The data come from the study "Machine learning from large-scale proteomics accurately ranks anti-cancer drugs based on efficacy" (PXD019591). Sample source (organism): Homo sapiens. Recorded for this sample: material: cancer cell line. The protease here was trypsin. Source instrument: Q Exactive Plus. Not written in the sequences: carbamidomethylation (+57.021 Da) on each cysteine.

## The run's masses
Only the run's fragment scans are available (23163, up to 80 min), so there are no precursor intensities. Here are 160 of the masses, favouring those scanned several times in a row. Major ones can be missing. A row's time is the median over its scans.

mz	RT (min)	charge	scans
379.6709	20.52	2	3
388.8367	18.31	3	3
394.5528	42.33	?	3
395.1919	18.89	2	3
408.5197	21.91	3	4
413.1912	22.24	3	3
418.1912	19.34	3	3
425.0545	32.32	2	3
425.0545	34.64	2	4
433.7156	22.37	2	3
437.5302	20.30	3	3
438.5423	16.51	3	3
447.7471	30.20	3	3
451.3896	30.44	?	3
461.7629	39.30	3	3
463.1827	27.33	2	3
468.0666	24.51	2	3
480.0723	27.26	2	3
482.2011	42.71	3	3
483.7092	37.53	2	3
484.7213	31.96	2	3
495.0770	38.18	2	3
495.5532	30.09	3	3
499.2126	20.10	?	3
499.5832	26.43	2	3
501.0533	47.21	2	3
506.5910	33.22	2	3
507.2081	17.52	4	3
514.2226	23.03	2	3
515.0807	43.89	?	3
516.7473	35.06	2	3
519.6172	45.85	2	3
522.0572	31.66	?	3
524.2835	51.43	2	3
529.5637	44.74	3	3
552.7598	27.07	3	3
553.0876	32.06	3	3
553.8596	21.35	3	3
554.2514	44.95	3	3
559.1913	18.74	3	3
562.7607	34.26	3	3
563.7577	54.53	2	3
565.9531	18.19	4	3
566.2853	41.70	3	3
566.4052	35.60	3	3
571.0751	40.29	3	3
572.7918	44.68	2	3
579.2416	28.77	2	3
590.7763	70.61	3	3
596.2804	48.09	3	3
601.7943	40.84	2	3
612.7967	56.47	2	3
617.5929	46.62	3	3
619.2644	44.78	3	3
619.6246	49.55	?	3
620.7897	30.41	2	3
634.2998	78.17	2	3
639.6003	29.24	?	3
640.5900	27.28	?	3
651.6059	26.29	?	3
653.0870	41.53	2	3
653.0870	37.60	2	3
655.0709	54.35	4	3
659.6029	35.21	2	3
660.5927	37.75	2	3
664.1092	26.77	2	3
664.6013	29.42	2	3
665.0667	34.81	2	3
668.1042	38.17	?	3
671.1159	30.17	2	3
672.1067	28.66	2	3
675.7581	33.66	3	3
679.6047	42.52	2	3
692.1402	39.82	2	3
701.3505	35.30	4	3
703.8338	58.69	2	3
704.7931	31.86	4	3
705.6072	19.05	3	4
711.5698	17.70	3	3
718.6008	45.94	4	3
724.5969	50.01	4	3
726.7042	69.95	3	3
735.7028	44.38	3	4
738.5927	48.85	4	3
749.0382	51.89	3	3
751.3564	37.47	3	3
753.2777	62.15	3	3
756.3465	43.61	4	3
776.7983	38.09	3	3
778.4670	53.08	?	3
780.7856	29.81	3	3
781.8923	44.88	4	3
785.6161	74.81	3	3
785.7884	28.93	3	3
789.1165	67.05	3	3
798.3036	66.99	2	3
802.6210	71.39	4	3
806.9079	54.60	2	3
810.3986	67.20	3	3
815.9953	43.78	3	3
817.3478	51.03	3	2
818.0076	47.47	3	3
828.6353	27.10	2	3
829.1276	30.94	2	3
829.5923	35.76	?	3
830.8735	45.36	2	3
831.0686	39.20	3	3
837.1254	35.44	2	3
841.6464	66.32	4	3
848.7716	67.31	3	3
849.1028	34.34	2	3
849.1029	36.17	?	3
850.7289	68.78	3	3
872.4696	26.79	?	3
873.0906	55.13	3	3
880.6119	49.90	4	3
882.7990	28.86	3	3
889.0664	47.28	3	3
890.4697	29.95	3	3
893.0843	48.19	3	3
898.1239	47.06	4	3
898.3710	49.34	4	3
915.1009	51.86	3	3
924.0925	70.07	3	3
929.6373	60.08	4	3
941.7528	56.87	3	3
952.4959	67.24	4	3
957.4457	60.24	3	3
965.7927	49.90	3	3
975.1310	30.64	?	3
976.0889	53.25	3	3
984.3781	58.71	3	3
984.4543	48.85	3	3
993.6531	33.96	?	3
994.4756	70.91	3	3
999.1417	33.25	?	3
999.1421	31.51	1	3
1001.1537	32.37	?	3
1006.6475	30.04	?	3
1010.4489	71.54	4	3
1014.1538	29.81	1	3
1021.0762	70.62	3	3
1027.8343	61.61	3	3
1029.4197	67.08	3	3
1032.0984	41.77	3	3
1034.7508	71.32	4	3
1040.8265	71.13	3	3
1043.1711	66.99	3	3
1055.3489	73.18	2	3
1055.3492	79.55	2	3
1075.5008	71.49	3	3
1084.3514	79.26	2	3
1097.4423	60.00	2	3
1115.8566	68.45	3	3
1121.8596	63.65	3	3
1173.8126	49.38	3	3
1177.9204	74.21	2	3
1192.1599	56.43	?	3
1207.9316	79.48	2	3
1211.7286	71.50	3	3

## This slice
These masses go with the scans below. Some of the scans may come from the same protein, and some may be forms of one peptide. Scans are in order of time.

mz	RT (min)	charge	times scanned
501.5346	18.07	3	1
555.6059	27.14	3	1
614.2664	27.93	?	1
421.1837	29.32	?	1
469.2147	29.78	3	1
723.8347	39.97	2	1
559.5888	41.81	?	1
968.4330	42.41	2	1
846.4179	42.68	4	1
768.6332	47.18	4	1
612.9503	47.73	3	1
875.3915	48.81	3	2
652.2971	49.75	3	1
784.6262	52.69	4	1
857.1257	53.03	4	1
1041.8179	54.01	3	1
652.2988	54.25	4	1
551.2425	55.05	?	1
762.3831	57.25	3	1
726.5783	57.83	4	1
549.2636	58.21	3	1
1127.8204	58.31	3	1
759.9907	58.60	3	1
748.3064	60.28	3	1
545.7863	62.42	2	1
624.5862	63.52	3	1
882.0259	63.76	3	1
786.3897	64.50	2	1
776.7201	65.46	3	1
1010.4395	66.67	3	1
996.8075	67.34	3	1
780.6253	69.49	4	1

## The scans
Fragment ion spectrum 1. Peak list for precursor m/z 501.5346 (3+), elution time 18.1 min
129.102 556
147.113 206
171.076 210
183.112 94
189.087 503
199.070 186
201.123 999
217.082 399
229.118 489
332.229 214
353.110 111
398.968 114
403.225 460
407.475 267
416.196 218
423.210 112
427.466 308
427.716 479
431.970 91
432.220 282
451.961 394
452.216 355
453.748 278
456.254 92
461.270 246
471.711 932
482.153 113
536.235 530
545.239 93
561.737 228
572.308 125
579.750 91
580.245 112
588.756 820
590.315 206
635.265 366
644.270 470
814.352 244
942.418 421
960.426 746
Leading candidate: VESEES(ph)GDEEGKK
Confidence: near certain, 99%
Ions assigned: 201.123 (a2); 588.756 (y11-H3PO4++); 960.426 (y9-H3PO4); 129.102 (y1-H2O); 229.118 (b2); 461.270 (y4); 416.196 (y8-H3PO4++); 332.229 (y3); 590.315 (y5); 147.113 (y1); 572.308 (y5-H2O); 545.239 (y10-H3PO4++)

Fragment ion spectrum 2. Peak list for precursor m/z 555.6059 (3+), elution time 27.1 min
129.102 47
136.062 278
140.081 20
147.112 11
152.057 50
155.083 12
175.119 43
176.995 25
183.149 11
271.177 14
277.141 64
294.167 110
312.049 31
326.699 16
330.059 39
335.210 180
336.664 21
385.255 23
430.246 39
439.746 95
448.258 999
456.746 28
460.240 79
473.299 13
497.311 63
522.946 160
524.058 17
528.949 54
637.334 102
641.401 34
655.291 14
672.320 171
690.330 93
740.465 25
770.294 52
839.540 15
Leading candidate: HRPS(ph)PDPEQRPLR
Confidence: near certain, 99%
Ions assigned: 448.258 (y7++); 335.210 (y5++); 672.320 (b6-H3PO4); 522.946 (prec-H3PO4+++); 294.167 (b2); 637.334 (y11-H3PO4++); 439.746 (y7-NH3++); 460.240 (b4-H3PO4); 277.141 (b2-NH3); 770.294 (b6); 175.119 (y1); 385.255 (y3); 336.664 (b6-H3PO4++); 326.699 (y5-NH3++)

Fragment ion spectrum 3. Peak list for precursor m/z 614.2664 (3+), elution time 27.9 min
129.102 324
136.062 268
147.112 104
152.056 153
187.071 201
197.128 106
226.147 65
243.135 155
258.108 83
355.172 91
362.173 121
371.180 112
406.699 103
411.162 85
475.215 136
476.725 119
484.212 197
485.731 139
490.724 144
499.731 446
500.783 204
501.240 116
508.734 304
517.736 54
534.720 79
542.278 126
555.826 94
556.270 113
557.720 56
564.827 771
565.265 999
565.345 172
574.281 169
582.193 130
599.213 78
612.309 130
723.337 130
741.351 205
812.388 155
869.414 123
Leading candidate: KEQEPEKVDT(ph)EEDGK
Confidence: very likely, 90%
Ions assigned: 741.351 (b6); 723.337 (b6-H2O); 612.309 (b5); 542.278 (b9++); 362.173 (b6-H2O++); 371.180 (b6++); 147.112 (y1)

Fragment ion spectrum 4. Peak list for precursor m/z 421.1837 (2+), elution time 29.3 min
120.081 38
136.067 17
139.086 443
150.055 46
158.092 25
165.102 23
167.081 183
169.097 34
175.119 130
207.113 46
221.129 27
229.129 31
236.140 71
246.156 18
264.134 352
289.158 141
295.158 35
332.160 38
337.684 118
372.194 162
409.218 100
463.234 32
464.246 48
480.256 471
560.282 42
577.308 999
Leading candidate: S(ph)PPAYAR
Confidence: near certain, 99%
Ions assigned: 577.308 (y5); 480.256 (y4); 264.134 (b3-H3PO4); 167.081 (b2-H3PO4); 372.194 (prec-H3PO4++); 289.158 (y5++); 175.119 (y1); 337.684 (y6++); 409.218 (y3); 560.282 (y5-NH3); 332.160 (PAY internal); 169.097 (PA internal); 463.234 (y4-NH3); 229.129 (y2-NH3); 158.092 (y1-NH3); 246.156 (y2)

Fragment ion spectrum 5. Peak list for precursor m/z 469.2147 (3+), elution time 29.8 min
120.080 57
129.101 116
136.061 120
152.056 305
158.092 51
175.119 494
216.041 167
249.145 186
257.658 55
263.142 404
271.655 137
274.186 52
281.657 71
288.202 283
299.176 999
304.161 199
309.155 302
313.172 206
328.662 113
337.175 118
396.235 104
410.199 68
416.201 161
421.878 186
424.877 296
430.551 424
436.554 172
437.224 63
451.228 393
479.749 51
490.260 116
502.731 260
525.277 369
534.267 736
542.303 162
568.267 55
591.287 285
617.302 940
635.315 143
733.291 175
Leading candidate: KRQEMTT(ph)FER
Confidence: very likely, 95%
Ions assigned: 534.267 (y4-H3PO4); 175.119 (y1); 263.142 (b4-NH3++); 451.228 (y3); 525.277 (b4-NH3); 304.161 (y2); 733.291 (y5); 436.554 (prec-H3PO4+++); 542.303 (b4); 635.315 (y5-H3PO4); 271.655 (b4++); 337.175 (b5++); 328.662 (b5-NH3++); 396.235 (b3-NH3); 120.080 (imm(F)); 158.092 (y1-NH3)

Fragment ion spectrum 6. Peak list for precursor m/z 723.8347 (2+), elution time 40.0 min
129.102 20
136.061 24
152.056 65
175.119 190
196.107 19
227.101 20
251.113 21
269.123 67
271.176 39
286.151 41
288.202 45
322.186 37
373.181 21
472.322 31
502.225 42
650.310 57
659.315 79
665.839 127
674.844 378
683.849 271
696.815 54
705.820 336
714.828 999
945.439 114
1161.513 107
Leading candidate: ERSETEY(ph)ALLR
Confidence: very likely, 95%
Ions assigned: 714.828 (prec-H2O++); 674.844 (prec-H3PO4++); 175.119 (y1); 945.439 (y7); 1161.513 (y9); 659.315 (y10++); 269.123 (b2-NH3); 650.310 (y10-H2O++); 288.202 (y2); 502.225 (b4); 286.151 (b2); 271.176 (y2-NH3); 472.322 (y4); 373.181 (b3)

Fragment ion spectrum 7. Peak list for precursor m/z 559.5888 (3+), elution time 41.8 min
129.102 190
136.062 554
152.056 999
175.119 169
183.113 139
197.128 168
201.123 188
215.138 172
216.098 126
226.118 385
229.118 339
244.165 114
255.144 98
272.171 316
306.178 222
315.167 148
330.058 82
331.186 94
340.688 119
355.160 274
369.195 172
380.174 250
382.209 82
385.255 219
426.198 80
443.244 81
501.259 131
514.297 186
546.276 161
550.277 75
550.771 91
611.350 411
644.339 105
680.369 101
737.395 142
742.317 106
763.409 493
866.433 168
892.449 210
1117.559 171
Leading candidate: LDSQPQETS(ph)PELPR
Confidence: near certain, 98%
Ions assigned: 611.350 (y5); 229.118 (b2); 272.171 (y2); 355.160 (PQE internal); 306.178 (y5++); 385.255 (y3); 201.123 (a2); 514.297 (y4); 175.119 (y1); 340.688 (y6-H3PO4++); 680.369 (y6-H3PO4); 255.144 (y2-NH3); 426.198 (b4-H2O)

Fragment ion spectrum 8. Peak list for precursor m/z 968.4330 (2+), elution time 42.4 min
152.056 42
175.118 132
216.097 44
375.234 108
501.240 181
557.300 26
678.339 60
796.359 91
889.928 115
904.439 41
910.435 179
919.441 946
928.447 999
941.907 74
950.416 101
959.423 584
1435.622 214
Leading candidate: SQERPGNFY(ph)VSSESIR
Confidence: very likely, 85%
Close rivals: other (long shot, 15%)
Ions assigned: 919.441 (prec-H3PO4++); 959.423 (prec-H2O++); 1435.622 (y12); 501.240 (b4); 175.118 (y1); 375.234 (y3); 796.359 (y13++); 678.339 (y6); 216.097 (b2)

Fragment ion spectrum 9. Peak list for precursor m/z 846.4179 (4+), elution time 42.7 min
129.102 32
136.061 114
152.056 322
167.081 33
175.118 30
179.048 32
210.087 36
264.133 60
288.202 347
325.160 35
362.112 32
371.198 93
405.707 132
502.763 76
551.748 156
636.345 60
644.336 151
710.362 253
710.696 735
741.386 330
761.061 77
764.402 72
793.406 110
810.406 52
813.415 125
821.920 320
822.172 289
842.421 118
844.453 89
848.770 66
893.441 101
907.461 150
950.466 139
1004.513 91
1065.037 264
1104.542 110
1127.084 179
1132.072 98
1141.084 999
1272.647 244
Leading candidate: (pyro)-QGRPTLQEGPGLQQKPRPEAEPPS(ph)PPSGDLR
Confidence: very likely, 90%
Ions assigned: 1141.084 (b21++); 288.202 (y2); 741.386 (y7); 821.920 (prec-H3PO4++++); 822.172 (prec-H3PO4++++ isotope); 1272.647 (b24-H3PO4++); 551.748 (y10++); 644.336 (y6); 907.461 (y9-H3PO4); 950.466 (b9); 405.707 (y8-H3PO4++); 842.421 (y16-H3PO4++); 793.406 (b22+++); 1104.542 (b11); 893.441 (b8); 1132.072 (b21-H2O++); 371.198 (y7++); 1004.513 (y10-H3PO4); 761.061 (b21+++); 502.763 (y10-H3PO4++); 764.402 (b7); 636.345 (b6); 810.406 (y8-H3PO4); 325.160 (b3); 362.112 (PPS(ph) internal); 175.118 (y1)

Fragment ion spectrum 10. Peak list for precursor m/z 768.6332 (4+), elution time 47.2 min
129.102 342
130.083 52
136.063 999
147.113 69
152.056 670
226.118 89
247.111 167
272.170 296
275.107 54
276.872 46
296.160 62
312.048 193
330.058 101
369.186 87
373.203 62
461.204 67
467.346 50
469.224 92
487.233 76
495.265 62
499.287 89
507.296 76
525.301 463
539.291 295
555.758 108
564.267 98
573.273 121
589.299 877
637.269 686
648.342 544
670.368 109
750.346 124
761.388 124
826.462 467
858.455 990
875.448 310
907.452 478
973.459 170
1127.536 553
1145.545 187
Leading candidate: KQELANSSDATLPDRPLS(ph)PPLTAPPTM(ox)K
Confidence: very likely, 90%
Ions assigned: 858.455 (y16-H3PO4++); 589.299 (y5); 1127.536 (b11-H2O); 907.452 (y16++); 525.301 (y5-CH4SO); 129.102 (y1-H2O); 875.448 (y16-CH4SO++); 1145.545 (b11); 973.459 (b9); 761.388 (y7); 573.273 (b11++); 564.267 (b11-H2O++); 499.287 (b4); 369.186 (PDR internal); 487.233 (b9++); 147.113 (y1); 296.160 (PPT internal)

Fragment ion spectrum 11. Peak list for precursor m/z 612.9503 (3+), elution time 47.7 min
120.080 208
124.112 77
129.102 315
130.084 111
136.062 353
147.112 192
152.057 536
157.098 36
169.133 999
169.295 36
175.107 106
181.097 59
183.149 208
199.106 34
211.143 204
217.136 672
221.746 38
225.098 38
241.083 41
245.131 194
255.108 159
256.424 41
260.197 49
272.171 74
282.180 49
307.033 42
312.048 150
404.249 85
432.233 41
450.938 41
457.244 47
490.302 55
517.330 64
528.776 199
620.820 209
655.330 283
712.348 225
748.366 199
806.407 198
Leading candidate: LMANS(ph)PSHLCEIGSLK
Confidence: near certain, 99%
Ions assigned: 217.136 (a2); 129.102 (y1-H2O); 655.330 (y12-H3PO4++); 712.348 (y13-H3PO4++); 620.820 (y11++); 528.776 (y9++); 806.407 (y7); 245.131 (b2); 147.112 (y1); 130.084 (y1-NH3); 404.249 (y4); 517.330 (y5); 260.197 (y2)

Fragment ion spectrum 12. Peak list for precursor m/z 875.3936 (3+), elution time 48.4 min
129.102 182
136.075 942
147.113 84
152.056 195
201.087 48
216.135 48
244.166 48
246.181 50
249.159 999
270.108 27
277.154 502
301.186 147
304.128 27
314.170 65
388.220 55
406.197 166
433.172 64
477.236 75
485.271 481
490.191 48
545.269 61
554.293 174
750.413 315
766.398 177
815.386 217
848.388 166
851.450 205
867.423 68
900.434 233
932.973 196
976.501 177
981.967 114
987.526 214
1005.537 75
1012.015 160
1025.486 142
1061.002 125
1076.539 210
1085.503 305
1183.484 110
Leading candidate: YLEASYGLGQGSSKPAS(ph)PVS(ph)PSGPK
Confidence: very likely, 90%
Close rivals: YLEASYGLGQGSS(ph)KPASPVS(ph)PSGPK (long shot, 5%)
The fragments leave the site open.
Ions assigned (best match): 249.159 (a2); 136.075 (imm(Y)); 277.154 (b2); 485.271 (y5); 750.413 (y8-H3PO4); 1085.503 (y11-H3PO4); 900.434 (y19-H3PO4++); 815.386 (y17-H3PO4++); 129.102 (y1-H2O); 554.293 (y6-H3PO4); 848.388 (y8); 406.197 (b3); 301.186 (y3); 1025.486 (y21-H3PO4++); 1061.002 (y22-H3PO4++); 981.967 (y20-H3PO4++); 1183.484 (y11); 147.113 (y1); 477.236 (b4); 314.170 (LEA internal); 388.220 (y4); 244.166 (y2); 201.087 (EA internal); 216.135 (SK internal)

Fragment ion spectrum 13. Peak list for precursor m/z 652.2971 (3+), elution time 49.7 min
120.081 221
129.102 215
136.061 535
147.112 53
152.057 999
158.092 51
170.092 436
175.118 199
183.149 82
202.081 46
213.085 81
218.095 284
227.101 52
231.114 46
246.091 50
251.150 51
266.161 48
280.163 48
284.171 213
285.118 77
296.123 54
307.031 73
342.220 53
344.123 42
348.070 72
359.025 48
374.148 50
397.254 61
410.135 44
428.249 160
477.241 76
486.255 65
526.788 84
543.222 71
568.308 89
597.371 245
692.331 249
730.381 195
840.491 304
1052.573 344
Leading candidate: NMQFSNT(ph)PDSGVSLLHK
Confidence: very likely, 95%
Ions assigned: 1052.573 (y10); 840.491 (y8); 218.095 (a2); 597.371 (y5); 120.081 (imm(F)); 129.102 (y1-H2O); 284.171 (y2); 568.308 (y11-H3PO4++); 526.788 (y10++); 397.254 (y3); 147.112 (y1); 246.091 (b2); 374.148 (b3); 266.161 (y2-H2O)

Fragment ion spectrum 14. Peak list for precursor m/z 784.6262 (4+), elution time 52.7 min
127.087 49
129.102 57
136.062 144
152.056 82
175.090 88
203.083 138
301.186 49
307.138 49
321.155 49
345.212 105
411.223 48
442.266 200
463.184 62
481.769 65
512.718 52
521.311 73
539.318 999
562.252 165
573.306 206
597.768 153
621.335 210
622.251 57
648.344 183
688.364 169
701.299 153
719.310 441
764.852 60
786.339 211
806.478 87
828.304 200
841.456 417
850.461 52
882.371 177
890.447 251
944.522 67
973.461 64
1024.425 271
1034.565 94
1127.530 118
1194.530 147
Leading candidate: KQELANSSDATLPDRPLS(ph)PPLT(ph)APPTMK
Confidence: toss-up, 50%
Close rivals: other (toss-up, 50%)
Ions assigned: 890.447 (y16-H3PO4++); 573.306 (y5); 1127.530 (b11-H2O); 1034.565 (y10-H3PO4); 973.461 (b9); 129.102 (y1-H2O)

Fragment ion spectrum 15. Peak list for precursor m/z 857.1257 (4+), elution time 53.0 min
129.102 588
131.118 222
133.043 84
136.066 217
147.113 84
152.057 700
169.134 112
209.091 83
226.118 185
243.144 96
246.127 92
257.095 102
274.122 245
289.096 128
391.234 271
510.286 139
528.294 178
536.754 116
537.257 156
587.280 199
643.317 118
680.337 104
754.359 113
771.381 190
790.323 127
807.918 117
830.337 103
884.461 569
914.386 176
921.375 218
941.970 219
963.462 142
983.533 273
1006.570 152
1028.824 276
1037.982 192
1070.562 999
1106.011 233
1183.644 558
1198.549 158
Leading candidate: ICQDM(ox)KEPEDNS(ph)PNTCQVISVIQDHPFK
Confidence: very likely, 90%
Ions assigned: 1070.562 (y9); 129.102 (y1-H2O); 884.461 (y7); 1183.644 (y10); 983.533 (y8); 391.234 (y3); 274.122 (b2); 941.970 (y16++); 921.375 (b7); 771.381 (y6); 528.294 (y4); 510.286 (y4-H2O); 289.096 (CQ internal); 643.317 (y5); 754.359 (y6-NH3); 246.127 (a2); 147.113 (y1); 133.043 (imm(C(cam)))

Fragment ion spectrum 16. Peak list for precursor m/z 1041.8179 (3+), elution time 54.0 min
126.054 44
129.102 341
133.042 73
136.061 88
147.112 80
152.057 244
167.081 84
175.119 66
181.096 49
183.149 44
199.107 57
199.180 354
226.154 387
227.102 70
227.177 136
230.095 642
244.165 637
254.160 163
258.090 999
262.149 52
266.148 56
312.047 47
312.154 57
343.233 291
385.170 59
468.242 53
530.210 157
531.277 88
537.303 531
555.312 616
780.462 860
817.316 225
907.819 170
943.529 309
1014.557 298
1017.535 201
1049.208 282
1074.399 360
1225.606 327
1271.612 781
Leading candidate: ILPCPTSEDTADLAGCS(ph)LQAYPKPDVPK
Confidence: likely, 70%
Close rivals: ILPCPTS(ph)EDTADLAGCSLQAYPKPDVPK (long shot, 10%); other (long shot, 20%)
The fragments leave the site open.
Ions assigned (best match): 258.090 (PC internal); 780.462 (y7); 1271.612 (y24-H3PO4++); 230.095 (PC-CO internal); 244.165 (y2); 555.312 (y5); 537.303 (y5-H2O); 226.154 (y2-H2O); 199.180 (a2); 129.102 (y1-H2O); 943.529 (y8); 1014.557 (y9); 343.233 (y3); 530.210 (PTSED internal); 227.177 (b2); 147.112 (y1); 133.042 (imm(C(cam))); 312.154 (PDV internal); 199.107 (PT internal); 181.096 (PT-H2O internal)

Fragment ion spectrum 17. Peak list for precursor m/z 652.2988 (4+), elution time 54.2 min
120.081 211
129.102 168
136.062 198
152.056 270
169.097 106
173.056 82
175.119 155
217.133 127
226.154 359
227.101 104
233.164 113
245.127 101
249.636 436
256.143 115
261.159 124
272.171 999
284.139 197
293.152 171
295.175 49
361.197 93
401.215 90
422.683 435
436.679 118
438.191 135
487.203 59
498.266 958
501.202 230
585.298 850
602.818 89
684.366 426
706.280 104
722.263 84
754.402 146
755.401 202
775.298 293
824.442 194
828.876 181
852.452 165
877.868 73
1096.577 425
Leading candidate: KPS(ph)PSES(ph)PEPWKPFPAVSPEPR
Confidence: very likely, 85%
Close rivals: KPSPS(ph)ES(ph)PEPWKPFPAVSPEPR (long shot, 10%)
The fragments leave the site open.
Ions assigned (best match): 272.171 (y2); 498.266 (y4); 585.298 (y5); 249.636 (y4++); 684.366 (y6); 1096.577 (y10); 226.154 (b2); 775.298 (b7-H3PO4); 501.202 (b9-H3PO4++); 120.081 (imm(F)); 755.401 (y7); 284.139 (PW internal); 828.876 (b14-H3PO4++); 293.152 (y5++); 852.452 (y8); 175.119 (y1); 754.402 (y13++); 217.133 (PF-CO internal); 436.679 (b8-H3PO4++); 256.143 (PW-CO internal); 169.097 (PA internal); 227.101 (PE internal); 706.280 (b6); 245.127 (PF internal); 401.215 (y3); 877.868 (b14++); 295.175 (b3-H3PO4)

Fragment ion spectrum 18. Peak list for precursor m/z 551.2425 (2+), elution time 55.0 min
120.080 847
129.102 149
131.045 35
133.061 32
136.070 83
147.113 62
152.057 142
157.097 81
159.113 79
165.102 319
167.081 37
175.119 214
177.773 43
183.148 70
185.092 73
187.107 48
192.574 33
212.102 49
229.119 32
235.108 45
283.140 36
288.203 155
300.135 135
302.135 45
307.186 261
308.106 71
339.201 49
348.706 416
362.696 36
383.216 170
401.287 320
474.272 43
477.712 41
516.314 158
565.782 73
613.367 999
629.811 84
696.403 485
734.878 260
Leading candidate: FCT(ph)PDLLR
Confidence: near certain, 99%
Ions assigned: 613.367 (y5); 120.080 (imm(F)); 696.403 (y6-H3PO4); 348.706 (y6-H3PO4++); 401.287 (y3); 307.186 (y5++); 175.119 (y1); 516.314 (y4); 288.203 (y2); 308.106 (b2); 477.712 (y7++); 229.119 (DL internal)

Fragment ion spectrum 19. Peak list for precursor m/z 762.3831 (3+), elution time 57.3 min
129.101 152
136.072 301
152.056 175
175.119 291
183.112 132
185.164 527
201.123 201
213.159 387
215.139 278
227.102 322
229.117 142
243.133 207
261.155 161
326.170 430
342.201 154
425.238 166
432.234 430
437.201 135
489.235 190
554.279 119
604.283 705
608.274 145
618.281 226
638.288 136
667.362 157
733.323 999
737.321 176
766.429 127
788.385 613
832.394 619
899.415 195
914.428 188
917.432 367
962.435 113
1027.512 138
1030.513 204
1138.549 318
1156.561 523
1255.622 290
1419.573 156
Leading candidate: ELYLSHNGIEVIEGLENNNK
Confidence: near certain, 99%
Ions assigned: 788.385 (y7); 1156.561 (b10); 917.432 (y8); 1138.549 (b10-H2O); 1255.622 (b11); 215.139 (a2); 618.281 (y5); 243.133 (b2); 1030.513 (y9); 899.415 (y8-H2O); 489.235 (y4); 914.428 (b8); 261.155 (y2); 342.201 (IEV internal); 129.101 (y1-H2O); 1027.512 (b9)

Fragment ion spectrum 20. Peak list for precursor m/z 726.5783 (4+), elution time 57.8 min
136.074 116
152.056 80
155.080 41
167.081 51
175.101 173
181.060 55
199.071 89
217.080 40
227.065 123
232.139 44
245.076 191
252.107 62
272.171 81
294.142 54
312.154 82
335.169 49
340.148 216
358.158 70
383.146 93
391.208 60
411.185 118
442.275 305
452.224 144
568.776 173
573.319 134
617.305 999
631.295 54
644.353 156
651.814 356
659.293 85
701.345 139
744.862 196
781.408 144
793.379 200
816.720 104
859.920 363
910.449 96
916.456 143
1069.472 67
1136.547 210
Leading candidate: EDLAYMNHIMVSVS(ph)PPEEHAMPIGR
Confidence: near certain, 99%
Ions assigned: 617.305 (y11++); 859.920 (y16-H3PO4++); 651.814 (y12-H3PO4++); 442.275 (y4); 340.148 (b3-H2O); 1136.547 (y10); 744.862 (y14-H3PO4++); 245.076 (b2); 568.776 (y10++); 644.353 (y6); 781.408 (y7); 916.456 (y17-H3PO4++); 701.345 (y13-H3PO4++); 573.319 (y5); 227.065 (b2-H2O); 411.185 (b4-H2O); 136.074 (imm(Y)); 910.449 (y8); 383.146 (MNH internal); 659.293 (b11++); 358.158 (b3); 1069.472 (b9-H2O); 252.107 (NH internal); 391.208 (y7++); 232.139 (y2); 217.080 (a2)

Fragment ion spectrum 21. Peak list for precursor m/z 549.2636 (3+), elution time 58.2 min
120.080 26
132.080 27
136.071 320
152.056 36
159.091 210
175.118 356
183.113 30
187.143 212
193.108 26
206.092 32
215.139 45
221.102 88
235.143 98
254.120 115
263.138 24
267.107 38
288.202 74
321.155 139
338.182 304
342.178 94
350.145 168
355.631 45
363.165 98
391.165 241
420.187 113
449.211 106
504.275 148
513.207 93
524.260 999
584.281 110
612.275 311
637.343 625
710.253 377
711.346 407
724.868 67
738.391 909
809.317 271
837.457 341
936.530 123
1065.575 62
Leading candidate: VYT(ph)HEVVTLWYR
Confidence: near certain, 99%
Ions assigned: 524.260 (y3); 738.391 (y5); 637.343 (y4); 711.346 (b6-H3PO4); 710.253 (b5); 175.118 (y1); 837.457 (y6); 612.275 (b5-H3PO4); 338.182 (y2); 809.317 (b6); 187.143 (TL-CO internal); 159.091 (imm(W)); 321.155 (y2-NH3); 936.530 (y7); 254.120 (y3-NH3++); 235.143 (a2); 724.868 (y11-H3PO4++); 1065.575 (y8); 355.631 (b5++); 215.139 (TL internal); 267.107 (HE internal); 263.138 (b2)

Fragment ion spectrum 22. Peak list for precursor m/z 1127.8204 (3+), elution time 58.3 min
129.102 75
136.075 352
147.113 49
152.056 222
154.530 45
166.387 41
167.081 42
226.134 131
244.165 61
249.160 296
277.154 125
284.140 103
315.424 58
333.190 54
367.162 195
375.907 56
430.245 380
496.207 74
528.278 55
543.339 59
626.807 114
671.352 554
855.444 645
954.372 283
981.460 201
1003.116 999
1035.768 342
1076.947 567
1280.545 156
Leading candidate: LYPPGDEEEAELADSSGLYHEGS(ph)PSPGSPWK
Confidence: likely, 70%
Close rivals: LYPPGDEEEAELADS(ph)SGLYHEGSPSPGSPWK (long shot, 5%); LYPPGDEEEAELADSS(ph)GLYHEGSPSPGSPWK (long shot, 5%); LYPPGDEEEAELADSSGLY(ph)HEGSPSPGSPWK (long shot, 5%)
The fragments leave the site open.
Ions assigned (best match): 855.444 (y8); 671.352 (y6); 430.245 (y3); 136.075 (imm(Y)); 1035.768 (y29+++); 249.160 (a2); 367.162 (PPGD internal); 277.154 (b2); 284.140 (PW internal); 129.102 (y1-H2O); 496.207 (PPGDE internal); 528.278 (b5); 333.190 (y2); 147.113 (y1)

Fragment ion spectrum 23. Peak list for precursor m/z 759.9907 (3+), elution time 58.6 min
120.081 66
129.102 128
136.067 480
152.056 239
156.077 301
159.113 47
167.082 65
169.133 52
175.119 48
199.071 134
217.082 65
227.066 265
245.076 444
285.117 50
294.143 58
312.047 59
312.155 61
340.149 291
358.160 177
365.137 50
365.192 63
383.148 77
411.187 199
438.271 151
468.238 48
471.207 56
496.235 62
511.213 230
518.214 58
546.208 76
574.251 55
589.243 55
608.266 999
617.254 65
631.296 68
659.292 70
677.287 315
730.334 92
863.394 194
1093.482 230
Against scan 20, this peptide measures about 625.33 Da lighter. Shared peaks include scan 20's b2 and b3. Shifted by that mass: that scan's y7 to 156.077 (y1 here), y8 to 285.117 (y2 here), y10 to 511.213 (y4 here).
Leading candidate: EDLAYMNHIMVSVS(ph)PPEEH
Confidence: very likely, 90%
Close rivals: EDLAYMNHIMVS(ph)VSPPEEH (long shot, 10%)
The fragments leave the site open.
Ions assigned (best match): 608.266 (y5); 245.076 (b2); 677.287 (y6-H3PO4); 156.077 (y1); 340.149 (b3-H2O); 227.066 (b2-H2O); 511.213 (y4); 411.187 (b4-H2O); 863.394 (y8-H3PO4); 358.160 (b3); 383.148 (MNH internal); 546.208 (YMNH internal); 217.082 (a2); 365.192 (NHI internal); 496.235 (MNHI internal); 574.251 (b5-H2O); 285.117 (y2)

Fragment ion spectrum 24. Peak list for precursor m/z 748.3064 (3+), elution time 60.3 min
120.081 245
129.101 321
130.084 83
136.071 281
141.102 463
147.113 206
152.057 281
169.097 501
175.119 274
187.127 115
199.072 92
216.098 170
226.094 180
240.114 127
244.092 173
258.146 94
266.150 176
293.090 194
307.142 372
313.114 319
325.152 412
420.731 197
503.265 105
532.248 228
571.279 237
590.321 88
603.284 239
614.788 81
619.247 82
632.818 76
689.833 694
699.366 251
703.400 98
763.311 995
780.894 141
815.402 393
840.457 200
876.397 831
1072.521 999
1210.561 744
Leading candidate: NES(ph)SSS(ph)VQNYFHLDSLQK
Confidence: toss-up, 55%
Close rivals: NESSS(ph)S(ph)VQNYFHLDSLQK (long shot, 10%); NESS(ph)SS(ph)VQNYFHLDSLQK (long shot, 10%); other (long shot, 25%)
The fragments leave the site open.
Ions assigned (best match): 129.101 (y1-H2O); 313.114 (b3-H3PO4); 120.081 (imm(F)); 147.113 (y1); 840.457 (y7); 420.731 (y7++); 244.092 (b2); 216.098 (a2); 780.894 (y13-H3PO4++); 703.400 (y6); 258.146 (y2-NH3); 130.084 (y1-NH3); 632.818 (y10++)

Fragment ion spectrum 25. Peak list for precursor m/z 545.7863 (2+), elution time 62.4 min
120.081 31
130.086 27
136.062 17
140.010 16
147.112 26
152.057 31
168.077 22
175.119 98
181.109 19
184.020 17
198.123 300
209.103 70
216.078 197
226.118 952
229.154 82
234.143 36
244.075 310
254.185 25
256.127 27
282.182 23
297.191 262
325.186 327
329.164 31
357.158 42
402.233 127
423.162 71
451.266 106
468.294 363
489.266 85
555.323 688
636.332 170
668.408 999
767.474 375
Leading candidate: LT(ph)QTVAHLK
Confidence: very likely, 85%
Close rivals: other (long shot, 15%)
Ions assigned: 668.408 (y6); 468.294 (y4); 325.186 (b3-H3PO4); 451.266 (y4-NH3); 423.162 (b3); 130.086 (y1-NH3); 147.112 (y1)

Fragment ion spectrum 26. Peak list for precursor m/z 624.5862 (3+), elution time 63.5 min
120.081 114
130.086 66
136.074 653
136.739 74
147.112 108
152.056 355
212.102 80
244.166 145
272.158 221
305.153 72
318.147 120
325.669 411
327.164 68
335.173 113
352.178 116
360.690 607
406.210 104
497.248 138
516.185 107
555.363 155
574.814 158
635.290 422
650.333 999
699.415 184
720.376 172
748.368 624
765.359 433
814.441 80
Leading candidate: DRPQS(ph)S(ph)IYDPFAGMK
Confidence: toss-up, 60%
Close rivals: DRPQSS(ph)IY(ph)DPFAGMK (long shot, 15%); DRPQS(ph)SIY(ph)DPFAGMK (long shot, 15%)
The fragments leave the site open.
Ions assigned (best match): 650.333 (y6); 136.074 (imm(Y)); 765.359 (y7); 325.669 (y6++); 497.248 (b4); 318.147 (y3-NH3); 120.081 (imm(F)); 335.173 (y3); 147.112 (y1); 406.210 (y4); 130.086 (y1-NH3)

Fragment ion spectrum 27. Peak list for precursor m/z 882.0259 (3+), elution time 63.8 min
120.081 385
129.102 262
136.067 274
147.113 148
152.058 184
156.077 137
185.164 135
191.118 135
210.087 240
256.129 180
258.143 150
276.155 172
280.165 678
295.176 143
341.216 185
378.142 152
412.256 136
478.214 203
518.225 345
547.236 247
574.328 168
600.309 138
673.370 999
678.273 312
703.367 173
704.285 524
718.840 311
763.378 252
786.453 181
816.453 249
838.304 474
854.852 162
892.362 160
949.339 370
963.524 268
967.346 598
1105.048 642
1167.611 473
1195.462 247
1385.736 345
Leading candidate: VLQAMGYPTGFDADIECMS(ph)SDEK
Confidence: very likely, 95%
Ions assigned: 967.346 (y8-H3PO4); 838.304 (y7-H3PO4); 120.081 (imm(F)); 518.225 (PTGFD internal); 678.273 (y6-H3PO4); 129.102 (y1-H2O); 763.378 (b7); 1195.462 (y10-H3PO4); 547.236 (y5-H3PO4); 478.214 (y4); 341.216 (b3); 256.129 (PTG internal); 276.155 (y2); 892.362 (y16-H3PO4++); 258.143 (y2-H2O); 147.113 (y1); 600.309 (b6); 412.256 (b4); 185.164 (a2)

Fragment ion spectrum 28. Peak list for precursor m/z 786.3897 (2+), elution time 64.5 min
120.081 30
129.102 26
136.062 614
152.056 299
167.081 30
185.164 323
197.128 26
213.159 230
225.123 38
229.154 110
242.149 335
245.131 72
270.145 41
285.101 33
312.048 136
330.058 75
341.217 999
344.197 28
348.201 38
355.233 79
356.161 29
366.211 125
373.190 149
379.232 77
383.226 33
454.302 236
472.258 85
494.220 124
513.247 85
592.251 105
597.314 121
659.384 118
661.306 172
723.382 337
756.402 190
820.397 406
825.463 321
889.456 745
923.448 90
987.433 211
Leading candidate: VIQLMPS(ph)PIM(ox)HPL
Confidence: near certain, 99%
Ions assigned: 341.217 (b3); 889.456 (y8-H3PO4); 723.382 (y6); 242.149 (IQ internal); 185.164 (a2); 454.302 (b4); 213.159 (b2); 987.433 (y8); 373.190 (QLM internal); 366.211 (y3); 494.220 (y8++); 659.384 (y6-CH4SO); 229.154 (y2); 513.247 (y4); 355.233 (IQL internal); 245.131 (LM internal); 348.201 (y3-H2O); 285.101 (M(ox)H internal)

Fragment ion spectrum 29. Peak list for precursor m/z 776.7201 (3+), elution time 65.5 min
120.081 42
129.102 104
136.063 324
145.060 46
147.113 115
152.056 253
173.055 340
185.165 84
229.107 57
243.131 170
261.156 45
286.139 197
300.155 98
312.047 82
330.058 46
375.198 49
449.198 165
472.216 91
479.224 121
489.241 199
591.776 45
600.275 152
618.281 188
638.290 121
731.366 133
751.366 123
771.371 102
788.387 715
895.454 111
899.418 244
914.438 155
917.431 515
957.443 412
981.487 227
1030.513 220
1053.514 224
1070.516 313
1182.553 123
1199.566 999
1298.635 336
Against scan 19, the neutral mass is about 43.01 Da heavier. Shared peaks include that scan's y2, y4, y5, y7, y8 and y9. Shifted by that mass: scan 19's b2 to 286.139, b8 to 957.443, b9 to 1070.516, b10 to 1199.566, b11 to 1298.635.
Leading candidate: (carb)-ELYLSHNGIEVIEGLENNNK
Confidence: very likely, 90%
Ions assigned: 1199.566 (b10); 788.387 (y7); 917.431 (y8); 957.443 (b8); 173.055 (b1); 1298.635 (b11); 1070.516 (b9); 899.418 (y8-H2O); 1030.513 (y9); 489.241 (y4); 286.139 (b2); 618.281 (y5); 243.131 (IE internal); 449.198 (b3); 600.275 (y5-H2O); 731.366 (y6); 479.224 (b8++); 147.113 (y1); 129.102 (y1-H2O); 300.155 (GIE internal); 472.216 (y4-NH3); 375.198 (y3); 145.060 (a1); 261.156 (y2); 591.776 (b10-NH3++)

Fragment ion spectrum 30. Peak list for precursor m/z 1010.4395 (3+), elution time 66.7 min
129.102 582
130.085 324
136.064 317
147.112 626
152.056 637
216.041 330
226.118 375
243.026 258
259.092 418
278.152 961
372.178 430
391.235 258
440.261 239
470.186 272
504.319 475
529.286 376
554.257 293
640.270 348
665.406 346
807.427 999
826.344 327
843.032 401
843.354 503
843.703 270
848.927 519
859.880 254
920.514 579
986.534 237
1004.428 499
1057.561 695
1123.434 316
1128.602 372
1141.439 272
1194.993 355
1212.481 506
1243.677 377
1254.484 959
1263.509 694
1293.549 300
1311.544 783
Leading candidate: EELMHGEEADAVYES(ph)MAHLSTDLLMK
Confidence: likely, 70%
Close rivals: EELMHGEEADAVY(ph)ESMAHLSTDLLMK (long shot, 25%)
The fragments leave the site open.
Ions assigned (best match): 807.427 (y7); 278.152 (y2); 1254.484 (b22-H2O++); 1311.544 (b12); 1057.561 (y9); 1263.509 (b22++); 147.112 (y1); 129.102 (y1-H2O); 920.514 (y8); 1212.481 (b11); 1004.428 (prec-H2O+++); 504.319 (y4); 372.178 (b3); 259.092 (b2); 529.286 (y9++); 1128.602 (y10); 640.270 (b5); 826.344 (b7); 130.085 (y1-NH3); 1123.434 (b10-H2O); 1293.549 (b12-H2O); 1141.439 (b10); 391.235 (y3); 859.880 (y14++)

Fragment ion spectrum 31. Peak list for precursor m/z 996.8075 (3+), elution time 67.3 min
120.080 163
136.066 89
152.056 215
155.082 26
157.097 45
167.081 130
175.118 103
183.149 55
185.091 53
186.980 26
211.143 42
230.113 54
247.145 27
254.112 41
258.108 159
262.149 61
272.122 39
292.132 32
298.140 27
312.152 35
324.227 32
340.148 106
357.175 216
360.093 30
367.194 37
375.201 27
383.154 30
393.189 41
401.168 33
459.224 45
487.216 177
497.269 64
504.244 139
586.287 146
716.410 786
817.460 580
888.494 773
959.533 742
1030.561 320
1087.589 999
Leading candidate: QEVFVYS(ph)PSPSSESPSLGAAATPIIMSR
Confidence: toss-up, 40%
Close rivals: QEVFVYSPSPSSES(ph)PSLGAAATPIIMSR (long shot, 20%); QEVFVYSPS(ph)PSSESPSLGAAATPIIMSR (long shot, 15%); QEVFVY(ph)SPSPSSESPSLGAAATPIIMSR (long shot, 10%); other (long shot, 15%)
The fragments leave the site open.
Ions assigned (best match): 1087.589 (y11); 716.410 (y6); 888.494 (y8); 959.533 (y9); 817.460 (y7); 1030.561 (y10); 357.175 (b3); 487.216 (b4-NH3); 120.080 (imm(F)); 258.108 (b2); 586.287 (b5-NH3); 504.244 (b4); 167.081 (PS-H2O internal); 340.148 (b3-NH3); 175.118 (y1); 497.269 (PSLGAA internal); 262.149 (y2); 183.149 (PI-CO internal); 230.113 (a2); 185.091 (PS internal); 157.097 (PS-CO internal); 211.143 (PI internal); 393.189 (y3); 254.112 (SPS-H2O internal); 272.122 (SPS internal); 401.168 (PSSE internal); 324.227 (PII internal); 247.145 (VF internal)

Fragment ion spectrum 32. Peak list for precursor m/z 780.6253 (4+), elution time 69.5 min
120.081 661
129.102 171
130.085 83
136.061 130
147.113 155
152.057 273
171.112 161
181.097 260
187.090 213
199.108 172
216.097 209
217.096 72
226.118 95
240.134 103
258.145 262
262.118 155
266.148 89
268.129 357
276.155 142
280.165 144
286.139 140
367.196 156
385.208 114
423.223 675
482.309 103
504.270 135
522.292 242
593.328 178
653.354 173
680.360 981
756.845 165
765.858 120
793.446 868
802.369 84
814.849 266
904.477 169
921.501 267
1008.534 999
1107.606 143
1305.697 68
Leading candidate: FNGS(ph)TEALDKLDADAVSPTVSQLSAVFEK
Confidence: likely, 65%
Close rivals: FNGST(ph)EALDKLDADAVSPTVSQLSAVFEK (long shot, 30%)
The fragments leave the site open.
Ions assigned (best match): 1008.534 (y9); 680.360 (y6); 793.446 (y7); 423.223 (y3); 120.081 (imm(F)); 921.501 (y8); 814.849 (b15++); 258.145 (y2-H2O); 181.097 (PT-H2O internal); 522.292 (y4); 216.097 (SQ internal); 593.328 (y5); 653.354 (y12++); 199.108 (PT internal); 129.102 (y1-H2O); 904.477 (y8-NH3); 171.112 (AV internal); 147.113 (y1); 262.118 (b2); 1107.606 (y10); 276.155 (y2); 286.139 (DAV internal); 765.858 (b15-H3PO4++); 385.208 (VSPT internal); 802.369 (b8-H3PO4); 130.085 (y1-NH3); 1305.697 (y12)

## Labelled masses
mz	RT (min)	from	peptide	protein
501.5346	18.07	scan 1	VESEES(ph)GDEEGKK	PPP1R7
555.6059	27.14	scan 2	HRPS(ph)PDPEQRPLR	ETV6
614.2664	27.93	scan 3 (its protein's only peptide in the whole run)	KEQEPEKVDT(ph)EEDGK	AKAP12 (rests on one peptide)
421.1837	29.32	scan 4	S(ph)PPAYAR	SH2D3C
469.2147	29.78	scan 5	KRQEMTT(ph)FER	GCSAML
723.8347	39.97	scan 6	ERSETEY(ph)ALLR	GCSAML
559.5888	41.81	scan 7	LDSQPQETS(ph)PELPR	TRAFD1
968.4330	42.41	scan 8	SQERPGNFY(ph)VSSESIR	PIK3AP1
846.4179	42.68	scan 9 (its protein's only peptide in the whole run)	(pyro)-QGRPTLQEGPGLQQKPRPEAEPPS(ph)PPSGDLR	TBC1D22A (rests on one peptide)
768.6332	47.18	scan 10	KQELANSSDATLPDRPLS(ph)PPLTAPPTM(ox)K	RAP1GAP2
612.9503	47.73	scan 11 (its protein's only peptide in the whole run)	LMANS(ph)PSHLCEIGSLK	SETBP1 (rests on one peptide)
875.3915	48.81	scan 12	YLEASYGLGQGSSKPAS(ph)PVS(ph)PSGPK (site uncertain)	SH2D3C
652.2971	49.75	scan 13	NMQFSNT(ph)PDSGVSLLHK	ITSN2
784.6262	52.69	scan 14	KQELANSSDATLPDRPLS(ph)PPLT(ph)APPTMK (uncertain)	RAP1GAP2, if the peptide is right
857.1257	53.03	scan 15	ICQDM(ox)KEPEDNS(ph)PNTCQVISVIQDHPFK	HEMGN
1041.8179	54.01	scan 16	ILPCPTSEDTADLAGCS(ph)LQAYPKPDVPK (uncertain)	HEMGN, if the peptide is right
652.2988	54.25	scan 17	KPS(ph)PSES(ph)PEPWKPFPAVSPEPR (site uncertain)	CHAMP1
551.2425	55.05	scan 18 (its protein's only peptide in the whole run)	FCT(ph)PDLLR	CFAP418 (rests on one peptide)
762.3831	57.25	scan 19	ELYLSHNGIEVIEGLENNNK	PPP1R7
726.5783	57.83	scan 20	EDLAYMNHIMVSVS(ph)PPEEHAMPIGR	ETV6
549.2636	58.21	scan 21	VYT(ph)HEVVTLWYR	CDK1
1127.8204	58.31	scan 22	LYPPGDEEEAELADSSGLYHEGS(ph)PSPGSPWK (site uncertain)	NFATC2IP
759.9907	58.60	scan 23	EDLAYMNHIMVSVS(ph)PPEEH (site uncertain)	ETV6
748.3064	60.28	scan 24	NES(ph)SSS(ph)VQNYFHLDSLQK (uncertain)	TRAK1, if the peptide is right
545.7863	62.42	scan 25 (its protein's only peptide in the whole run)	LT(ph)QTVAHLK	ISG15 (rests on one peptide)
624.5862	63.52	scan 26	DRPQS(ph)S(ph)IYDPFAGMK (site uncertain)	PIK3AP1
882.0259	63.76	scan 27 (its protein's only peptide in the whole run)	VLQAMGYPTGFDADIECMS(ph)SDEK	STRBP (rests on one peptide)
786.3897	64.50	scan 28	VIQLMPS(ph)PIM(ox)HPL	ETV6
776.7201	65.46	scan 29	(carb)-ELYLSHNGIEVIEGLENNNK	PPP1R7
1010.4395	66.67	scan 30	EELMHGEEADAVYES(ph)MAHLSTDLLMK (site uncertain)	PIK3AP1
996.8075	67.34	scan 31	QEVFVYS(ph)PSPSSESPSLGAAATPIIMSR (only a guess)	RAP1GAP2, if the peptide is right
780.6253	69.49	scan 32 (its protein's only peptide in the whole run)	FNGS(ph)TEALDKLDADAVSPTVSQLSAVFEK (site uncertain)	PPP1R9B (rests on one peptide)

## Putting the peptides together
- Scans 1, 19 and 29: 2 peptides of Protein phosphatase 1 regulatory subunit 7 (PPP1R7, Q15435). These scans cover residues 22-34 and 256-275 of its 360 residues.
- Scans 2, 20, 23 and 28: 4 peptides of Transcription factor ETV6 (ETV6, P41212). These scans cover residues 190-202, 265-277 and 310-334 of its 452 residues.
- Scans 4 and 12: 2 peptides of SH2 domain-containing protein 3C (SH2D3C, Q8N5H7). These scans cover residues 63-69 and 327-351 of its 860 residues.
- Scans 5 and 6: 2 peptides of Germinal center-associated signaling and motility-like protein (GCSAML, Q5JQS6). These scans cover residues 29-38 and 104-114 of its 135 residues.
- Scans 8, 26 and 30: 3 peptides of Phosphoinositide 3-kinase adapter protein 1 (PIK3AP1, Q6ZUJ8). These scans cover residues 407-432, 562-577 and 587-601 of its 805 residues.